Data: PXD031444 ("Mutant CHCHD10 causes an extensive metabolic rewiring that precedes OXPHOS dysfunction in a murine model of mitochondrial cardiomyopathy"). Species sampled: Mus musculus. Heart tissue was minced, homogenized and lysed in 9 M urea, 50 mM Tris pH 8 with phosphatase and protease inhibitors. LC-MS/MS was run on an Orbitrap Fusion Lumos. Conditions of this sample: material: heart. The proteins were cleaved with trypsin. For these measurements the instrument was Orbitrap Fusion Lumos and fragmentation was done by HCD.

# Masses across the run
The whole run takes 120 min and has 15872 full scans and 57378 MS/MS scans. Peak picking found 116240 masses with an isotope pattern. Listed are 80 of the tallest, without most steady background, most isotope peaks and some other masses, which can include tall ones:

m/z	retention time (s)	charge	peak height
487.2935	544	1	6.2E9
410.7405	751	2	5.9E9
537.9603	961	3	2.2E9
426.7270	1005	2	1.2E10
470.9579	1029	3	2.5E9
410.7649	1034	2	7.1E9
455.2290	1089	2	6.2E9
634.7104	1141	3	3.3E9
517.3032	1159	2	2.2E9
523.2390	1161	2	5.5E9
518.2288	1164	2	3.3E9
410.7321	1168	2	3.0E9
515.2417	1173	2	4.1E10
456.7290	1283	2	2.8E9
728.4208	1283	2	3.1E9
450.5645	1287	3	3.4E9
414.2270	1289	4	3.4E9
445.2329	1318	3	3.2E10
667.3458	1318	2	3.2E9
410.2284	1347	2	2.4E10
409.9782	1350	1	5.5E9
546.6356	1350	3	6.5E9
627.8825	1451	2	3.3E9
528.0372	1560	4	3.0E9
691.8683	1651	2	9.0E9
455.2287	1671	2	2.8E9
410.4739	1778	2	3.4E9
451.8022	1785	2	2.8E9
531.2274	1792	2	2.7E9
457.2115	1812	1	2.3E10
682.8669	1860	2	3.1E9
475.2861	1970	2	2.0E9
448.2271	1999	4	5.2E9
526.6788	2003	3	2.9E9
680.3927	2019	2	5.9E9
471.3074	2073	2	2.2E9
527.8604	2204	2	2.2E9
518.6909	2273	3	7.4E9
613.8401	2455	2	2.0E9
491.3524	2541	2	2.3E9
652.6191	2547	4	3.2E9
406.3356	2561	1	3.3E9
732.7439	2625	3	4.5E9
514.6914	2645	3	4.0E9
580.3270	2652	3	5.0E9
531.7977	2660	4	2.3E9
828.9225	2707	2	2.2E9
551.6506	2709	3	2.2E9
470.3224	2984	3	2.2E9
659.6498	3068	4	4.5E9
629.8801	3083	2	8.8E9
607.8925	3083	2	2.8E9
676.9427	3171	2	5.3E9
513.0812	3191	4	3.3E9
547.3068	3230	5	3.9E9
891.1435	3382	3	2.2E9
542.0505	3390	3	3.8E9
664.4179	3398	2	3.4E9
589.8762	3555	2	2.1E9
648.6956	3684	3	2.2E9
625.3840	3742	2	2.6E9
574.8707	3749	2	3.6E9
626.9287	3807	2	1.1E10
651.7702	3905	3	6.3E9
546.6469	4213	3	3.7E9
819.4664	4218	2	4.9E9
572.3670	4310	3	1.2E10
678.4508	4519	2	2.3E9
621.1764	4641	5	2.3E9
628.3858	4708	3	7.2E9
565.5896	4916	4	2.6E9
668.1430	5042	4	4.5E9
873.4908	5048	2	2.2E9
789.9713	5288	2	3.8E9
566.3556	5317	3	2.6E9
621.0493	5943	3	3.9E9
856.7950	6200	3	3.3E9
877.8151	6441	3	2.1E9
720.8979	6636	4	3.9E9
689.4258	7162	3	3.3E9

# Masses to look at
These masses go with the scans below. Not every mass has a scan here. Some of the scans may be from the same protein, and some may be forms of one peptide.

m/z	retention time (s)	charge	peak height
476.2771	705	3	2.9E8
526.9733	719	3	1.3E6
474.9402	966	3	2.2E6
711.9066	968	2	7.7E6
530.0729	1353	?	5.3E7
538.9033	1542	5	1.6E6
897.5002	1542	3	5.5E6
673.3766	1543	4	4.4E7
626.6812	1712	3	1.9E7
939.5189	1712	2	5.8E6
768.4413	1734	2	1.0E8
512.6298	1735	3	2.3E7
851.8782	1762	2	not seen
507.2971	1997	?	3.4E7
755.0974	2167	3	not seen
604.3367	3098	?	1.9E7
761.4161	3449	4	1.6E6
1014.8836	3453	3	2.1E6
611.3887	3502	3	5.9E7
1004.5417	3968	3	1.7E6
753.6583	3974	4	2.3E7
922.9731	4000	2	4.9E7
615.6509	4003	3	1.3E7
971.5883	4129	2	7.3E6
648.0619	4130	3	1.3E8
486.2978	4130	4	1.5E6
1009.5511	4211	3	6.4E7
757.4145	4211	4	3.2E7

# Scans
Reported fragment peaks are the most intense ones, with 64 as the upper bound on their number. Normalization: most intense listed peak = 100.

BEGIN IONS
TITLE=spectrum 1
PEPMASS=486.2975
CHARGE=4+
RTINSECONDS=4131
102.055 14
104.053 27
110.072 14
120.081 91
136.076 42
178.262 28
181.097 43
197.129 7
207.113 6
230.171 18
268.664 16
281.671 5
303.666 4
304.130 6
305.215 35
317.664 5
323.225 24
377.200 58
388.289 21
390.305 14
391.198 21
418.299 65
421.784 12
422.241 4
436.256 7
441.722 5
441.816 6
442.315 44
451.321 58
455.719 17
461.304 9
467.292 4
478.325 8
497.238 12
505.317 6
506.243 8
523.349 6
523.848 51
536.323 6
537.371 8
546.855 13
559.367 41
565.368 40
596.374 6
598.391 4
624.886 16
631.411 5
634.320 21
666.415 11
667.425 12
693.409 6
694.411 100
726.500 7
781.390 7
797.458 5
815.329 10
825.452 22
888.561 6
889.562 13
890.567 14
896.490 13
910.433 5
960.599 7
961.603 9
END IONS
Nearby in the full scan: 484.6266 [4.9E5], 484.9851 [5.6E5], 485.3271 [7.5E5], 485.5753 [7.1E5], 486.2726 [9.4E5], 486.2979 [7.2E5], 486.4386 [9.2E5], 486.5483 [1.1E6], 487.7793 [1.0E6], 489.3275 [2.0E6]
Proposed sequence: (+304.21)-LFEMAYK(+304.21)K(+304.21) (0.99)
Interpreted peaks: 102.055 -> imm E, 104.053 -> imm M, 120.081 -> imm F, 136.076 -> imm Y, 305.215 -> cleaved tag, 390.305 -> a1, 418.299 -> b1, 442.315 -> y2^2, 451.321 -> y1, 523.848 -> y3^2, 537.371 -> a2, 559.367 -> y4^2, 565.368 -> b2, 596.374 -> int(YK(+304.21)), 624.886 -> y5^2, 666.415 -> a3, 694.411 -> b3, 797.458 -> a4, 825.452 -> b4, 896.490 -> b5

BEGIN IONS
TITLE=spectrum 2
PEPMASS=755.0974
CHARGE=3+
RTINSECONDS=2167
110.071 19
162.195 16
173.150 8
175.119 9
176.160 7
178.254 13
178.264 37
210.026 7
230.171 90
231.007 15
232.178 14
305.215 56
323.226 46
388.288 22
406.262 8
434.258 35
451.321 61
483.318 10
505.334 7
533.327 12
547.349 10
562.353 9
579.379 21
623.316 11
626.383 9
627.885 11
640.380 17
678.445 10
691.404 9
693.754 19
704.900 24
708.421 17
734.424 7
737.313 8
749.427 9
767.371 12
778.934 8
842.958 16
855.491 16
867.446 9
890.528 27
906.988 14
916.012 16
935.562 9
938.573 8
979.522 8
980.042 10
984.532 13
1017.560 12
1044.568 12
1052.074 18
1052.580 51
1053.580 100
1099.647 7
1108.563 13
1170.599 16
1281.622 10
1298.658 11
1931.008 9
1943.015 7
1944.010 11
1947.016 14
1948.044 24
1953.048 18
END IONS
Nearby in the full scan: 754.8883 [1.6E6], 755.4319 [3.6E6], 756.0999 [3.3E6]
Proposed sequence: (+304.21)-EVK(+304.21)QGEEFEQK(+304.21) (0.99)
Interpreted peaks: 305.215 -> cleaved tag, 406.262 -> a1, 434.258 -> b1, 451.321 -> y1, 483.318 -> b3^2, 505.334 -> a2, 533.327 -> b2, 547.349 -> b4^2, 562.353 -> y2-NH3, 579.379 -> y2, 640.380 -> b6^2, 704.900 -> b7^2, 708.421 -> y3, 749.427 -> parent-NH3^3, 842.958 -> b9^2, 855.491 -> y4, 906.988 -> b10^2, 984.532 -> y5, 1170.599 -> y7, 1281.622 -> y8-NH3, 1298.658 -> y8

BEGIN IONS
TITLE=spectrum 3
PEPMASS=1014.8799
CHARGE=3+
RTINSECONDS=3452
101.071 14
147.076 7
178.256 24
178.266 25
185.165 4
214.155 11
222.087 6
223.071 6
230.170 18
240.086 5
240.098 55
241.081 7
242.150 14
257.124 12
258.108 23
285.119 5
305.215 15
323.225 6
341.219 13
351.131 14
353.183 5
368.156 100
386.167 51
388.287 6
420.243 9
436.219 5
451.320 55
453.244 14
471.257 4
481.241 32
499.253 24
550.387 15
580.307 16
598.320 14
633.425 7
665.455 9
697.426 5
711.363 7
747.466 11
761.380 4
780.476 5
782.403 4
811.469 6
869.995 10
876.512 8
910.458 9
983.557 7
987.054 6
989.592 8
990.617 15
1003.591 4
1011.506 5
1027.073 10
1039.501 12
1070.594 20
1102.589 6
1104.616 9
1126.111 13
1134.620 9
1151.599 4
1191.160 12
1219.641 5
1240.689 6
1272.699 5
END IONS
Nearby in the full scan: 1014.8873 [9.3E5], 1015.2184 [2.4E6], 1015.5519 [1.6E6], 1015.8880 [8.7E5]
Proposed sequence: EQQIVIQSSGGLSK(+304.21)DDIENM(+15.99)VK(+304.21) (0.90)
Interpreted peaks: 101.071 -> imm Q, 214.155 -> int(QI-CO), 240.098 -> b2-H2O, 241.081 -> b2-NH3, 242.150 -> int(QI), 257.124 -> int(QQ), 258.108 -> b2, 305.215 -> cleaved tag, 341.219 -> int(QIV), 368.156 -> b3-H2O, 386.167 -> b3, 451.320 -> y1, 471.257 -> a4, 481.241 -> b4-H2O, 499.253 -> b4, 550.387 -> y2, 580.307 -> b5-H2O, 598.320 -> b5, 633.425 -> y3-CH4SO, 697.426 -> y3, 747.466 -> y4-CH4SO, 811.469 -> y4, 876.512 -> y5-CH4SO, 987.054 -> y12^2, 989.592 -> y6-CH4SO, 1070.594 -> y15-CH4SO^2, 1102.589 -> y15^2, 1104.616 -> y7-CH4SO, 1151.599 -> y7-NH3, 1219.641 -> y8-CH4SO, 1240.689 -> y18-CH4SO^2, 1272.699 -> y18^2

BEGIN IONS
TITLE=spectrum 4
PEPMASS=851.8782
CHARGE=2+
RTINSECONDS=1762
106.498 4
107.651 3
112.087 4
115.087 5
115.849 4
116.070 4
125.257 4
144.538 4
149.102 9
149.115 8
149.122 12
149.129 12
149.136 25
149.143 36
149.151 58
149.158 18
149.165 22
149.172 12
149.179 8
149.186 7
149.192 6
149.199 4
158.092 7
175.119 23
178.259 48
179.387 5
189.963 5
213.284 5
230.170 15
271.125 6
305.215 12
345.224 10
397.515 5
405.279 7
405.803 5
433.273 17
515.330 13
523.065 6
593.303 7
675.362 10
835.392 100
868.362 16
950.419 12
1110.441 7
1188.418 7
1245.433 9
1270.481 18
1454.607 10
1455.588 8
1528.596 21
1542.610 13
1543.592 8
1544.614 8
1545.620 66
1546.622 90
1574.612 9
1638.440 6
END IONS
Proposed sequence: (+304.21)-QC(+57.02)C(+57.02)DC(+57.02)C(+57.02)GLGLR (0.99)
Interpreted peaks: 112.087 -> imm R-NH3, 158.092 -> y1-NH3, 175.119 -> y1, 305.215 -> cleaved tag, 345.224 -> y3, 405.279 -> a1, 433.273 -> b1, 515.330 -> y5, 593.303 -> b2, 675.362 -> y6, 835.392 -> y7, 868.362 -> b4, 950.419 -> y8, 1110.441 -> y9, 1188.418 -> b6, 1245.433 -> b7, 1270.481 -> y10

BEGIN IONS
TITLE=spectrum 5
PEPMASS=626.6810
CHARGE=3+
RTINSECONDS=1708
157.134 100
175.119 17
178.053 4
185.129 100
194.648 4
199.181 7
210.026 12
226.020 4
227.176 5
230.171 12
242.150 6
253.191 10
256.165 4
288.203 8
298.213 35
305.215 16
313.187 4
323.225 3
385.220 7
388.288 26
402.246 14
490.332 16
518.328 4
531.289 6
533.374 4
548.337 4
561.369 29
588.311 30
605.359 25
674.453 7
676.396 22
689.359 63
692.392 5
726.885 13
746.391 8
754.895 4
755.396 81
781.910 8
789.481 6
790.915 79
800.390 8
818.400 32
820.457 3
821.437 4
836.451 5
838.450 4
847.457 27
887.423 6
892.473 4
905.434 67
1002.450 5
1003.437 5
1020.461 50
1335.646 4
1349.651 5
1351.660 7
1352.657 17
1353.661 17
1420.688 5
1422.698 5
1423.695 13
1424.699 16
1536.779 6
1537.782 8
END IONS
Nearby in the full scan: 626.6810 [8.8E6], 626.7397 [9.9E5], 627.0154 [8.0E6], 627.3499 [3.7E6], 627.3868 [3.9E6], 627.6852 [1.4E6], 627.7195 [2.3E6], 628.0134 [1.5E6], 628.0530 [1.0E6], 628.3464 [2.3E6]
Proposed sequence: ALLAGK(+304.21)DSETGENIR (0.99)
Interpreted peaks: 157.134 -> a2, 175.119 -> y1, 185.129 -> b2, 199.181 -> int(LL-CO), 227.176 -> int(LL), 242.150 -> int(LAG), 288.203 -> y2, 298.213 -> b3, 305.215 -> cleaved tag, 385.220 -> y3-NH3, 402.246 -> y3, 490.332 -> int(GK(+304.21)), 531.289 -> y4, 548.337 -> int(K(+304.21)D), 561.369 -> int(AGK(+304.21)), 588.311 -> y5, 605.359 -> int(GK(+304.21)D), 674.453 -> int(LAGK(+304.21)), 676.396 -> int(AGK(+304.21)D), 689.359 -> y6, 692.392 -> int(GK(+304.21)DS), 726.885 -> y10^2, 746.391 -> y11-H2O^2, 755.396 -> y11^2, 781.910 -> y12-H2O^2, 790.915 -> y12^2, 800.390 -> y7-H2O, 818.400 -> y7, 838.450 -> y13-H2O^2, 847.457 -> y13^2, 887.423 -> y8-H2O, 905.434 -> y8, 1002.450 -> y9-H2O, 1003.437 -> y9-NH3, 1020.461 -> y9

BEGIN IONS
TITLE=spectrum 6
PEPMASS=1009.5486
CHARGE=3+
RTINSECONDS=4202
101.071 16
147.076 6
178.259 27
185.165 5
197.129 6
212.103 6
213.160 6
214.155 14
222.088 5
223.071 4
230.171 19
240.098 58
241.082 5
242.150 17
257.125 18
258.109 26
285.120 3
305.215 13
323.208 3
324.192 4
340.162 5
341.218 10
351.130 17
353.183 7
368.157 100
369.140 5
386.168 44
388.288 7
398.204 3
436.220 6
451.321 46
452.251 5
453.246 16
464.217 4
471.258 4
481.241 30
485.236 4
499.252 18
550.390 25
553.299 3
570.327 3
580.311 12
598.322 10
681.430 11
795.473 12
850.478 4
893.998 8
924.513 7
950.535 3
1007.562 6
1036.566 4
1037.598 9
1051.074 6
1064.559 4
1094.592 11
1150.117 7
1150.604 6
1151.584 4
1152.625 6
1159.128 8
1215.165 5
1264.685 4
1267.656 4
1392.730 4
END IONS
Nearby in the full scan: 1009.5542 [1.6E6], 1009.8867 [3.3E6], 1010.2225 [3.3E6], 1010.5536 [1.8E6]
Against scan 3, this peptide measures about 15.99 Da lighter. Recurring here: that scan's b2, b3, b4, b5, y1 and y2. Shifted by that mass, divided by the ion's charge: scan 3's y3 to 681.430, y4 to 795.473, y15^2 to 1094.592.
Proposed sequence: EQQIVIQSSGGLSK(+304.21)DDIENMVK(+304.21) (0.99)
Interpreted peaks: 101.071 -> imm Q, 185.165 -> int(IV-CO), 213.160 -> int(IV), 214.155 -> int(QI-CO), 240.098 -> b2-H2O, 241.082 -> b2-NH3, 242.150 -> int(QI), 257.125 -> int(QQ), 258.109 -> b2, 305.215 -> cleaved tag, 341.218 -> y3^2, 368.157 -> b3-H2O, 369.140 -> b3-NH3, 386.168 -> b3, 451.321 -> y1, 471.258 -> a4, 481.241 -> b4-H2O, 499.252 -> b4, 550.390 -> y2, 570.327 -> a5, 580.311 -> b5-H2O, 598.322 -> b5, 681.430 -> y3, 795.473 -> y4, 850.478 -> y9^2, 893.998 -> y10^2, 924.513 -> y5, 950.535 -> y11^2, 1007.562 -> y13^2, 1037.598 -> y6, 1051.074 -> y14^2, 1094.592 -> y15^2, 1150.117 -> y16-NH3^2, 1152.625 -> y7, 1215.165 -> y17^2, 1267.656 -> y8

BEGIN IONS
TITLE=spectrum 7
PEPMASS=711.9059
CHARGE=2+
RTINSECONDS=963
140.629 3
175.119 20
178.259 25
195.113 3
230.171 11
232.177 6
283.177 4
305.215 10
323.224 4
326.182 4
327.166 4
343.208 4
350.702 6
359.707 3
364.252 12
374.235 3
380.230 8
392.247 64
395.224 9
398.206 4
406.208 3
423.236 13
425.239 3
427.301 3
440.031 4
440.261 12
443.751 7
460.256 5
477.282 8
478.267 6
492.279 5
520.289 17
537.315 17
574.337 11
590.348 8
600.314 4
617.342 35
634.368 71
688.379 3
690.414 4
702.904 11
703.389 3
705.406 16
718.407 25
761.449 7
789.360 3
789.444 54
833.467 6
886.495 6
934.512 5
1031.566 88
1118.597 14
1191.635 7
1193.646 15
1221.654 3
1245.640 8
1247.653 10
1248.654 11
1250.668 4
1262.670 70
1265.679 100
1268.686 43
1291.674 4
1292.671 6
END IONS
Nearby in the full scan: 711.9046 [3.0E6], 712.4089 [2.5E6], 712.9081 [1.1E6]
Proposed sequence: (+304.21)-SPTQAPPPPAR (0.99)
Interpreted peaks: 175.119 -> y1, 195.113 -> int(PP), 305.215 -> cleaved tag, 326.182 -> y3-NH3, 327.166 -> int(PTQ), 343.208 -> y3, 364.252 -> a1, 392.247 -> b1, 398.206 -> int(PTQA), 423.236 -> y4-NH3, 440.261 -> y4, 460.256 -> int(PPPPA), 520.289 -> y5-NH3, 537.315 -> y5, 590.348 -> b3, 617.342 -> y6-NH3, 634.368 -> y6, 688.379 -> y7-NH3, 690.414 -> a4, 702.904 -> parent-H2O^2, 703.389 -> parent-NH3^2, 705.406 -> y7, 718.407 -> b4, 761.449 -> a5, 789.444 -> b5, 833.467 -> y8, 886.495 -> b6, 934.512 -> y9, 1031.566 -> y10

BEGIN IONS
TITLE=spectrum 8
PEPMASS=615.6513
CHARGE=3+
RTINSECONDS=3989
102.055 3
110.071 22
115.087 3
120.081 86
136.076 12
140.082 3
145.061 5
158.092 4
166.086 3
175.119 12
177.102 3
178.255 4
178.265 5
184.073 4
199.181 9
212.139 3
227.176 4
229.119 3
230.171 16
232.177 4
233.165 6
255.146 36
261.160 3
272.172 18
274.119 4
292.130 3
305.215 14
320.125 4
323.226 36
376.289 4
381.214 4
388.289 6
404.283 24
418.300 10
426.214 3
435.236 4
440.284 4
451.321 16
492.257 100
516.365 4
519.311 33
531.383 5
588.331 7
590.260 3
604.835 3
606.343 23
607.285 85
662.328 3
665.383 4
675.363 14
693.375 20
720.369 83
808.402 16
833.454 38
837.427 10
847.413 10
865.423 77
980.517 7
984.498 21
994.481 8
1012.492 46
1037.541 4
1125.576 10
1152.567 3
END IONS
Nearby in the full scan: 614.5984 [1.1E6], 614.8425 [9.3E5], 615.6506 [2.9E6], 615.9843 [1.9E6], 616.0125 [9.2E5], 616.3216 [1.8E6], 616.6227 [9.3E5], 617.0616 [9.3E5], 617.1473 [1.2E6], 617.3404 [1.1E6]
Proposed sequence: (+304.21)-VDSSN(+0.98)GFLIDGYPR (0.99)
Interpreted peaks: 120.081 -> imm F, 136.076 -> imm Y, 158.092 -> y1-NH3, 175.119 -> y1, 199.181 -> int(LI-CO), 227.176 -> int(LI), 229.119 -> int(ID), 233.165 -> int(FL-CO), 255.146 -> y2-NH3, 261.160 -> int(FL), 272.172 -> y2, 305.215 -> cleaved tag, 320.125 -> int(N(+0.98)GF), 376.289 -> a1, 404.283 -> b1, 435.236 -> y3, 492.257 -> y4, 519.311 -> b2, 588.331 -> b3-H2O, 590.260 -> y5-NH3, 606.343 -> b3, 607.285 -> y5, 665.383 -> a4, 675.363 -> b4-H2O, 693.375 -> b4, 720.369 -> y6, 808.402 -> b5, 833.454 -> y7, 837.427 -> a6, 847.413 -> b6-H2O, 865.423 -> b6, 980.517 -> y8, 984.498 -> a7, 994.481 -> b7-H2O, 1012.492 -> b7, 1037.541 -> y9, 1125.576 -> b8, 1152.567 -> y10

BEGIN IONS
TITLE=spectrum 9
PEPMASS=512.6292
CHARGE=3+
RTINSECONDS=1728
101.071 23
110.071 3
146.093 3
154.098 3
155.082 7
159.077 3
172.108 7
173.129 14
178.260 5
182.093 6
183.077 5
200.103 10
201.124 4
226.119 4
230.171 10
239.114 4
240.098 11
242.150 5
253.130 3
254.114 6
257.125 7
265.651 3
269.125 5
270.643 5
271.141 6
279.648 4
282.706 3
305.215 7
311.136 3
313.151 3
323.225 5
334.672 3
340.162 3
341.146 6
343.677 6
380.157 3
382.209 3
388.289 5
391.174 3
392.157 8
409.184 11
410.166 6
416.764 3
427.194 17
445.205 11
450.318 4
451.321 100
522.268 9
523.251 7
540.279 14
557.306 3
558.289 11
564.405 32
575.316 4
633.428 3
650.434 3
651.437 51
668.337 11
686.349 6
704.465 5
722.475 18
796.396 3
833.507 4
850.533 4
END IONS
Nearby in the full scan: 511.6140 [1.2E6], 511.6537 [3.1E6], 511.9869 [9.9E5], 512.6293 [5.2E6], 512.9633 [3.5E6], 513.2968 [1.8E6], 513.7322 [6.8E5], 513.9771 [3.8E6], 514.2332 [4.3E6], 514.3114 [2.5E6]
Proposed sequence: QAASSLQQASLK(+304.21) (0.99)
Interpreted peaks: 101.071 -> a1, 159.077 -> int(AS), 172.108 -> a2, 173.129 -> int(SL-CO), 182.093 -> b2-H2O, 183.077 -> b2-NH3, 200.103 -> b2, 201.124 -> int(SL), 242.150 -> int(LQ), 253.130 -> b3-H2O, 254.114 -> b3-NH3, 257.125 -> int(QQ), 271.141 -> b3, 282.706 -> y2^2, 305.215 -> cleaved tag, 340.162 -> b4-H2O, 341.146 -> b4-NH3, 416.764 -> y5-H2O^2, 427.194 -> b5-H2O, 445.205 -> b5, 451.321 -> y1, 540.279 -> b6-H2O, 558.289 -> b6, 564.405 -> y2, 633.428 -> y3-H2O, 651.437 -> y3, 668.337 -> b7-H2O, 686.349 -> b7, 704.465 -> y4-H2O, 722.475 -> y4, 796.396 -> b8-H2O, 833.507 -> y5-NH3, 850.533 -> y5

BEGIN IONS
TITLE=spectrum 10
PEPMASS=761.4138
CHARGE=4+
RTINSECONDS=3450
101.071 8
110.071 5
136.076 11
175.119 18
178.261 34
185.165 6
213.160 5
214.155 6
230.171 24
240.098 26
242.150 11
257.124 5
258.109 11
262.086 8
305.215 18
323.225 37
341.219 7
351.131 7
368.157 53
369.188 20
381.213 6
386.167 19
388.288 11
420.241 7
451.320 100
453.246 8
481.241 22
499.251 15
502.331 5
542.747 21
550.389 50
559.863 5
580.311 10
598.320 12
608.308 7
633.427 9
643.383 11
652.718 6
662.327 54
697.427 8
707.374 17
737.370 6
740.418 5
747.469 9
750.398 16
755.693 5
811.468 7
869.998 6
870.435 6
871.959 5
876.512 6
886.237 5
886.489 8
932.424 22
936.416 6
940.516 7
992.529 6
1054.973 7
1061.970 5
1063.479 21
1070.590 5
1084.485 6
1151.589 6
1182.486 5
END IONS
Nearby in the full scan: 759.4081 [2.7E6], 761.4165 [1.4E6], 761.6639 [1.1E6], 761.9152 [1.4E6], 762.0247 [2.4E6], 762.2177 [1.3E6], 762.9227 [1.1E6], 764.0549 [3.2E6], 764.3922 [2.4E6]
The same neutral mass as scan 3, at another charge and at about the same time. Recurring here: that scan's b2, b3, b4, b5, y1, y2, y3 and y4.
Proposed sequence: EQQIVIQSSGGLSK(+304.21)DDIENM(+15.99)VK(+304.21) (0.90)
Interpreted peaks: 101.071 -> imm Q, 240.098 -> b2-H2O, 258.109 -> b2, 305.215 -> cleaved tag, 341.219 -> int(QIV), 368.157 -> b3-H2O, 386.167 -> b3, 451.320 -> y1, 481.241 -> b4-H2O, 499.251 -> b4, 550.389 -> y2, 580.311 -> b5-H2O, 598.320 -> b5, 633.427 -> y3-CH4SO, 697.427 -> y3, 747.469 -> y4-CH4SO, 750.398 -> int(SK(+304.21)DD), 811.468 -> y4, 876.512 -> y5-CH4SO, 886.489 -> y19^3, 940.516 -> y5, 1151.589 -> y7-NH3

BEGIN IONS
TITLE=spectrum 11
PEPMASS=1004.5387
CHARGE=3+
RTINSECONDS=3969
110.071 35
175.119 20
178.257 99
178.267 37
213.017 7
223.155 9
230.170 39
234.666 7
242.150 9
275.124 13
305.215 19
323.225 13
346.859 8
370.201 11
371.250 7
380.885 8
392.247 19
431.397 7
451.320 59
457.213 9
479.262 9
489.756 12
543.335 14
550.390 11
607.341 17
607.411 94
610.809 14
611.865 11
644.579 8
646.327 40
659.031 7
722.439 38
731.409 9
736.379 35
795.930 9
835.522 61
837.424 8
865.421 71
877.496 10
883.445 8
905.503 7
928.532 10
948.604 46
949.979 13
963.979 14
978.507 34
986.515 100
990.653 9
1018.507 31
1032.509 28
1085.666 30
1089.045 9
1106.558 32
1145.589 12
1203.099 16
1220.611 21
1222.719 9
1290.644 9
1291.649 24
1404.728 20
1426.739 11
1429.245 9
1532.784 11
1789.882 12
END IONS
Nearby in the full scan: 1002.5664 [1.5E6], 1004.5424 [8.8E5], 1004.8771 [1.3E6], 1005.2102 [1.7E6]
Proposed sequence: (+304.21)-SSQEELQNALQQEHHIIDGVK(+304.21) (0.99)
Interpreted peaks: 110.071 -> imm H, 242.150 -> int(LQ), 275.124 -> int(HH), 305.215 -> cleaved tag, 392.247 -> b1, 451.320 -> y1, 479.262 -> int(HIID), 543.335 -> y7^2, 550.390 -> y2, 607.341 -> b3, 607.411 -> y3, 611.865 -> y8^2, 722.439 -> y4, 731.409 -> y10-H2O^2, 736.379 -> b4, 795.930 -> y11-NH3^2, 835.522 -> y5, 837.424 -> a5, 865.421 -> b5, 948.604 -> y6, 963.979 -> b14^2, 978.507 -> b6, 1032.509 -> b15^2, 1085.666 -> y7, 1089.045 -> b16^2, 1106.558 -> b7, 1145.589 -> b17^2, 1203.099 -> b18^2, 1220.611 -> b8, 1222.719 -> y8, 1291.649 -> b9, 1404.728 -> b10, 1532.784 -> b11, 1789.882 -> b13

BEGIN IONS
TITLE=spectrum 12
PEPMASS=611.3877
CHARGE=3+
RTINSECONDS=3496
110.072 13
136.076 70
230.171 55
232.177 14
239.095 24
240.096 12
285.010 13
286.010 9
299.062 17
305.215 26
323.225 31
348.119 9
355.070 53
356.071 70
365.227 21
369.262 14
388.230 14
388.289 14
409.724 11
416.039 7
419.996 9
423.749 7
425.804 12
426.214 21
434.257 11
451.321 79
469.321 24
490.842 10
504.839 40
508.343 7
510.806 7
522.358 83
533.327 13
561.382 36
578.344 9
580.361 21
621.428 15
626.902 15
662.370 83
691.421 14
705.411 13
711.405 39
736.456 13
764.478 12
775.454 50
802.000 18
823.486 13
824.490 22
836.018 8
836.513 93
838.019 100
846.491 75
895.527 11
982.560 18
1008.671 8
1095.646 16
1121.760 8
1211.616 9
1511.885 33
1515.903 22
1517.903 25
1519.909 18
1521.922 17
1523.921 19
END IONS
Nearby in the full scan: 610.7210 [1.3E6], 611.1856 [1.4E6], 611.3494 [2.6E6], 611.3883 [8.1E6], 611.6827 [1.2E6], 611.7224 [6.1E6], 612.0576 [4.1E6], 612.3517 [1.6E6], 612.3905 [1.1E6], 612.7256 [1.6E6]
Proposed sequence: (+304.21)-K(+304.21)LSAIMEK(+304.21) (0.99)
Interpreted peaks: 305.215 -> cleaved tag, 369.262 -> b1^2, 425.804 -> b2^2, 451.321 -> y1, 469.321 -> b3^2, 504.839 -> b4^2, 561.382 -> b5^2, 580.361 -> y2, 626.902 -> b6^2, 691.421 -> b7^2, 711.405 -> y3, 824.490 -> y4, 895.527 -> y5, 982.560 -> y6, 1008.671 -> b4, 1095.646 -> y7, 1121.760 -> b5

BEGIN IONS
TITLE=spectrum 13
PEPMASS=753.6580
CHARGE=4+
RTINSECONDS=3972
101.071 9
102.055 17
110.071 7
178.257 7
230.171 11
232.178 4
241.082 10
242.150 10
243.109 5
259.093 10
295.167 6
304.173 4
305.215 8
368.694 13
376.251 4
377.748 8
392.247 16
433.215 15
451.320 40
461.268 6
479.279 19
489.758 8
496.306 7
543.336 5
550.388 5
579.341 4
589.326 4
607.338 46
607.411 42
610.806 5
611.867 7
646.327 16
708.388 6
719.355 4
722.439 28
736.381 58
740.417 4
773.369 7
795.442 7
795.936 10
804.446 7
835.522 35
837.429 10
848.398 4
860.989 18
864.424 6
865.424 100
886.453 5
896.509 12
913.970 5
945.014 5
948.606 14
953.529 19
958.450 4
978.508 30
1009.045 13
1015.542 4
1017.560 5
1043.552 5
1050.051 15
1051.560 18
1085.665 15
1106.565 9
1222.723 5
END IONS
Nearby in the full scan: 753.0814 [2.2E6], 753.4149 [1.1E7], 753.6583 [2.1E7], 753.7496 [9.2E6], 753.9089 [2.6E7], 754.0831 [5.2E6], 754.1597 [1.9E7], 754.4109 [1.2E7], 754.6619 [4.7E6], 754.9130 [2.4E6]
The same neutral mass as scan 11, in a different charge state and at about the same time. Shared peaks include that scan's y3, y4, y5, y6, y7, y7^2, y8 and y8^2.
Proposed sequence: (+304.21)-SSQEELQNALQQEHHIIDGVK(+304.21) (0.99)
Interpreted peaks: 101.071 -> imm Q, 102.055 -> imm E, 110.071 -> imm H, 241.082 -> int(EE-H2O), 242.150 -> int(LQ), 243.109 -> int(QN), 259.093 -> int(EE), 305.215 -> cleaved tag, 392.247 -> b1, 451.320 -> y1, 461.268 -> b2-H2O, 479.279 -> b2, 543.336 -> y7^2, 550.388 -> y2, 579.341 -> a3, 589.326 -> b3-H2O, 607.338 -> b3, 607.411 -> y3, 611.867 -> y8^2, 708.388 -> a4, 719.355 -> b4-NH3, 722.439 -> y4, 736.381 -> b4, 740.417 -> y10^2, 795.442 -> y11-H2O^2, 795.936 -> y11-NH3^2, 804.446 -> y11^2, 835.522 -> y5, 837.429 -> a5, 848.398 -> b5-NH3, 860.989 -> y12^2, 865.424 -> b5, 896.509 -> y13^2, 945.014 -> y14-NH3^2, 948.606 -> y6, 953.529 -> y14^2, 978.508 -> b6, 1009.045 -> y15-NH3^2, 1017.560 -> y15^2, 1085.665 -> y7, 1106.565 -> b7, 1222.723 -> y8

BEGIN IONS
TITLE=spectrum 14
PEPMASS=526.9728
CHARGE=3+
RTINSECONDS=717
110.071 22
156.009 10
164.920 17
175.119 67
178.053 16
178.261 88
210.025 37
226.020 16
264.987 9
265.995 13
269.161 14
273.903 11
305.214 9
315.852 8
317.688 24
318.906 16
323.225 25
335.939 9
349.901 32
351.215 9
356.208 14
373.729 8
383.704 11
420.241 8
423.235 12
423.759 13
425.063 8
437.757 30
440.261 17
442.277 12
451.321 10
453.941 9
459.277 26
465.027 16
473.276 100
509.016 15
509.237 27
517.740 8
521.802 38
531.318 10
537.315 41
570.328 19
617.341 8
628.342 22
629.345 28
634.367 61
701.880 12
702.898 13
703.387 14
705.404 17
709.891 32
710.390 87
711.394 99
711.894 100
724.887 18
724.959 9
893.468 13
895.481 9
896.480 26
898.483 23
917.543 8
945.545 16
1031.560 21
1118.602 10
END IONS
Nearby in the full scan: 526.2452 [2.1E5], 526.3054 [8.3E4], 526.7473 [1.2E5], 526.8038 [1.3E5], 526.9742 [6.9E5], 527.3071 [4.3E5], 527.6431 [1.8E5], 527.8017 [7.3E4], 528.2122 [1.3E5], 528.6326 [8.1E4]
Relative to scan 7, the neutral mass is about 156.10 Da heavier. The peaks in common include that scan's y1, y4, y5, y6, y7 and y10. Shifted by that mass: that scan's b5 to 945.545 (b6 here).
Proposed sequence: (+304.21)-RSPTQAPPPPAR (0.99)
Interpreted peaks: 175.119 -> y1, 269.161 -> y5^2, 305.214 -> cleaved tag, 317.688 -> y6^2, 373.729 -> b4^2, 423.235 -> y4-NH3, 437.757 -> b5^2, 440.261 -> y4, 473.276 -> b6^2, 521.802 -> b7^2, 531.318 -> b2-NH3, 537.315 -> y5, 570.328 -> b8^2, 617.341 -> y6-NH3, 634.367 -> y6, 702.898 -> b11^2, 705.404 -> y7, 917.543 -> a6, 945.545 -> b6, 1031.560 -> y10, 1118.602 -> y11

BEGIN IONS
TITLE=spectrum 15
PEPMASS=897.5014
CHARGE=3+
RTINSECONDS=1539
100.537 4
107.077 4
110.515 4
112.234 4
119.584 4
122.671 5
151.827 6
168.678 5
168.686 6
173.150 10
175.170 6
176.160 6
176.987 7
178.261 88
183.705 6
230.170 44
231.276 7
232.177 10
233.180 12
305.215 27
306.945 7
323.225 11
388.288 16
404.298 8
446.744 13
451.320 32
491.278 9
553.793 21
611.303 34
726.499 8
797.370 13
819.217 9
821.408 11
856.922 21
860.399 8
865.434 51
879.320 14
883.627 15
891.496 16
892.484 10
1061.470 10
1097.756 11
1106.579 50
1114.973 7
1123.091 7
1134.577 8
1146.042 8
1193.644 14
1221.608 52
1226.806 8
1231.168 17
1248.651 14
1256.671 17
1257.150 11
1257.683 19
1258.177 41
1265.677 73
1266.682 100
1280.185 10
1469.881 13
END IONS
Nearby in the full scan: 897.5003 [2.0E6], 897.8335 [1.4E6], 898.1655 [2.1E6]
Proposed sequence: (+304.21)-GETSGRVDDNEETIK(+304.21)K(+304.21) (0.99)
Interpreted peaks: 305.215 -> cleaved tag, 446.744 -> b6^2, 451.320 -> y1, 491.278 -> b2, 553.793 -> b8^2, 611.303 -> b9^2, 797.370 -> b12^2, 883.627 -> y2, 891.496 -> parent-H2O^3, 892.484 -> b6, 1097.756 -> y4, 1106.579 -> b8, 1221.608 -> b9, 1226.806 -> y5, 1469.881 -> y7

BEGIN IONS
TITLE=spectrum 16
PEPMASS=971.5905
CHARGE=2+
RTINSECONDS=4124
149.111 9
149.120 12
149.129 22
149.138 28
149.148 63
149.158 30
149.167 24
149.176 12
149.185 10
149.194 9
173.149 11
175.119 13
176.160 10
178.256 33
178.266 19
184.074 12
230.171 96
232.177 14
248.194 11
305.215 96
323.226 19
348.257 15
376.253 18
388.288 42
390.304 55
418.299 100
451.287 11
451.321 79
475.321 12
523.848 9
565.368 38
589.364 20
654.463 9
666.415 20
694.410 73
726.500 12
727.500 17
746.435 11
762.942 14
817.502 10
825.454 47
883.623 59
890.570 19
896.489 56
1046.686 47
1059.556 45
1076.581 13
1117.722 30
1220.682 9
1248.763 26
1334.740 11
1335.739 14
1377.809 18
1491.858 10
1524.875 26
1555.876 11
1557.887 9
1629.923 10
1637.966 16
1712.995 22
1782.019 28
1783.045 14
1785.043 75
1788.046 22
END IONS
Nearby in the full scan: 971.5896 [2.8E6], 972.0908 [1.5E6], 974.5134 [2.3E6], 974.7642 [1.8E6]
Same neutral mass as scan 1, in a different charge state and at about the same time. The peaks in common include that scan's b1, b2, b3, b4, b5 and y1.
Proposed sequence: (+304.21)-LFEMAYK(+304.21)K(+304.21) (0.99)
Interpreted peaks: 305.215 -> cleaved tag, 390.304 -> a1, 418.299 -> b1, 451.321 -> y1, 565.368 -> b2, 666.415 -> a3, 694.410 -> b3, 746.435 -> b7^2, 762.942 -> y7^2, 825.454 -> b4, 883.623 -> y2, 896.489 -> b5, 1046.686 -> y3, 1059.556 -> b6, 1117.722 -> y4, 1248.763 -> y5, 1377.809 -> y6, 1491.858 -> b7, 1524.875 -> y7

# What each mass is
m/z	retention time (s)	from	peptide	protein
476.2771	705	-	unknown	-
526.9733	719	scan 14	(+304.21)-RSPTQAPPPPAR	Sorbs2
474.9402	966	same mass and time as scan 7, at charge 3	(+304.21)-SPTQAPPPPAR	Sorbs2
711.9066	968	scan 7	(+304.21)-SPTQAPPPPAR	Sorbs2
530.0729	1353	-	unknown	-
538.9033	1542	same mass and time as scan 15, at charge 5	(+304.21)-GETSGRVDDNEETIK(+304.21)K(+304.21)	Ak1
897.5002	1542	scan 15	(+304.21)-GETSGRVDDNEETIK(+304.21)K(+304.21)	Ak1
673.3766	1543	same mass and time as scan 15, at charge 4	(+304.21)-GETSGRVDDNEETIK(+304.21)K(+304.21)	Ak1
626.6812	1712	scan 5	ALLAGK(+304.21)DSETGENIR	Hspa9
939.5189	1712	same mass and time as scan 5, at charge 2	ALLAGK(+304.21)DSETGENIR	Hspa9
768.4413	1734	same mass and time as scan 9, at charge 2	QAASSLQQASLK(+304.21)	Hspa9
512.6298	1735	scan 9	QAASSLQQASLK(+304.21)	Hspa9
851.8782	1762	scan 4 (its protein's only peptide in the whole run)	(+304.21)-QC(+57.02)C(+57.02)DC(+57.02)C(+57.02)GLGLR	Fbln2 (rests on one peptide)
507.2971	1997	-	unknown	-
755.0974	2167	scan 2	(+304.21)-EVK(+304.21)QGEEFEQK(+304.21)	Ak1
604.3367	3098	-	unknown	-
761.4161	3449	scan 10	EQQIVIQSSGGLSK(+304.21)DDIENM(+15.99)VK(+304.21)	Hspa9
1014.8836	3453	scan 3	EQQIVIQSSGGLSK(+304.21)DDIENM(+15.99)VK(+304.21)	Hspa9
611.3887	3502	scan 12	(+304.21)-K(+304.21)LSAIMEK(+304.21)	Ak1
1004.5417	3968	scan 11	(+304.21)-SSQEELQNALQQEHHIIDGVK(+304.21)	Slirp
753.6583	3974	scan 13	(+304.21)-SSQEELQNALQQEHHIIDGVK(+304.21)	Slirp
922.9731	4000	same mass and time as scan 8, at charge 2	(+304.21)-VDSSN(+0.98)GFLIDGYPR	Ak1
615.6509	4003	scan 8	(+304.21)-VDSSN(+0.98)GFLIDGYPR	Ak1
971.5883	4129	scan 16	(+304.21)-LFEMAYK(+304.21)K(+304.21)	Hspa9
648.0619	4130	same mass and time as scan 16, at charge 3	(+304.21)-LFEMAYK(+304.21)K(+304.21)	Hspa9
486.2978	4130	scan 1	(+304.21)-LFEMAYK(+304.21)K(+304.21)	Hspa9
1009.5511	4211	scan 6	EQQIVIQSSGGLSK(+304.21)DDIENMVK(+304.21)	Hspa9
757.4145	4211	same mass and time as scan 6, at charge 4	EQQIVIQSSGGLSK(+304.21)DDIENMVK(+304.21)	Hspa9

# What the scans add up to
- Scans 1, 3, 5, 6, 9, 10 and 16: 4 peptides of Stress-70 protein, mitochondrial (Hspa9, P38647). These scans cover residues 542-563 and 620-654 of its 679 residues.
- Scans 2, 8, 12 and 15: 4 peptides of Adenylate kinase isoenzyme 1 (Ak1, Q9R0Y5). These scans cover residues 56-63, 84-108 and 133-148 of its 194 residues.
- Scans 7 and 14: 2 peptides of Sorbin and SH3 domain containing 2 (Sorbs2, D3Z0N2). These scans cover residues 27-38 of its 57 residues.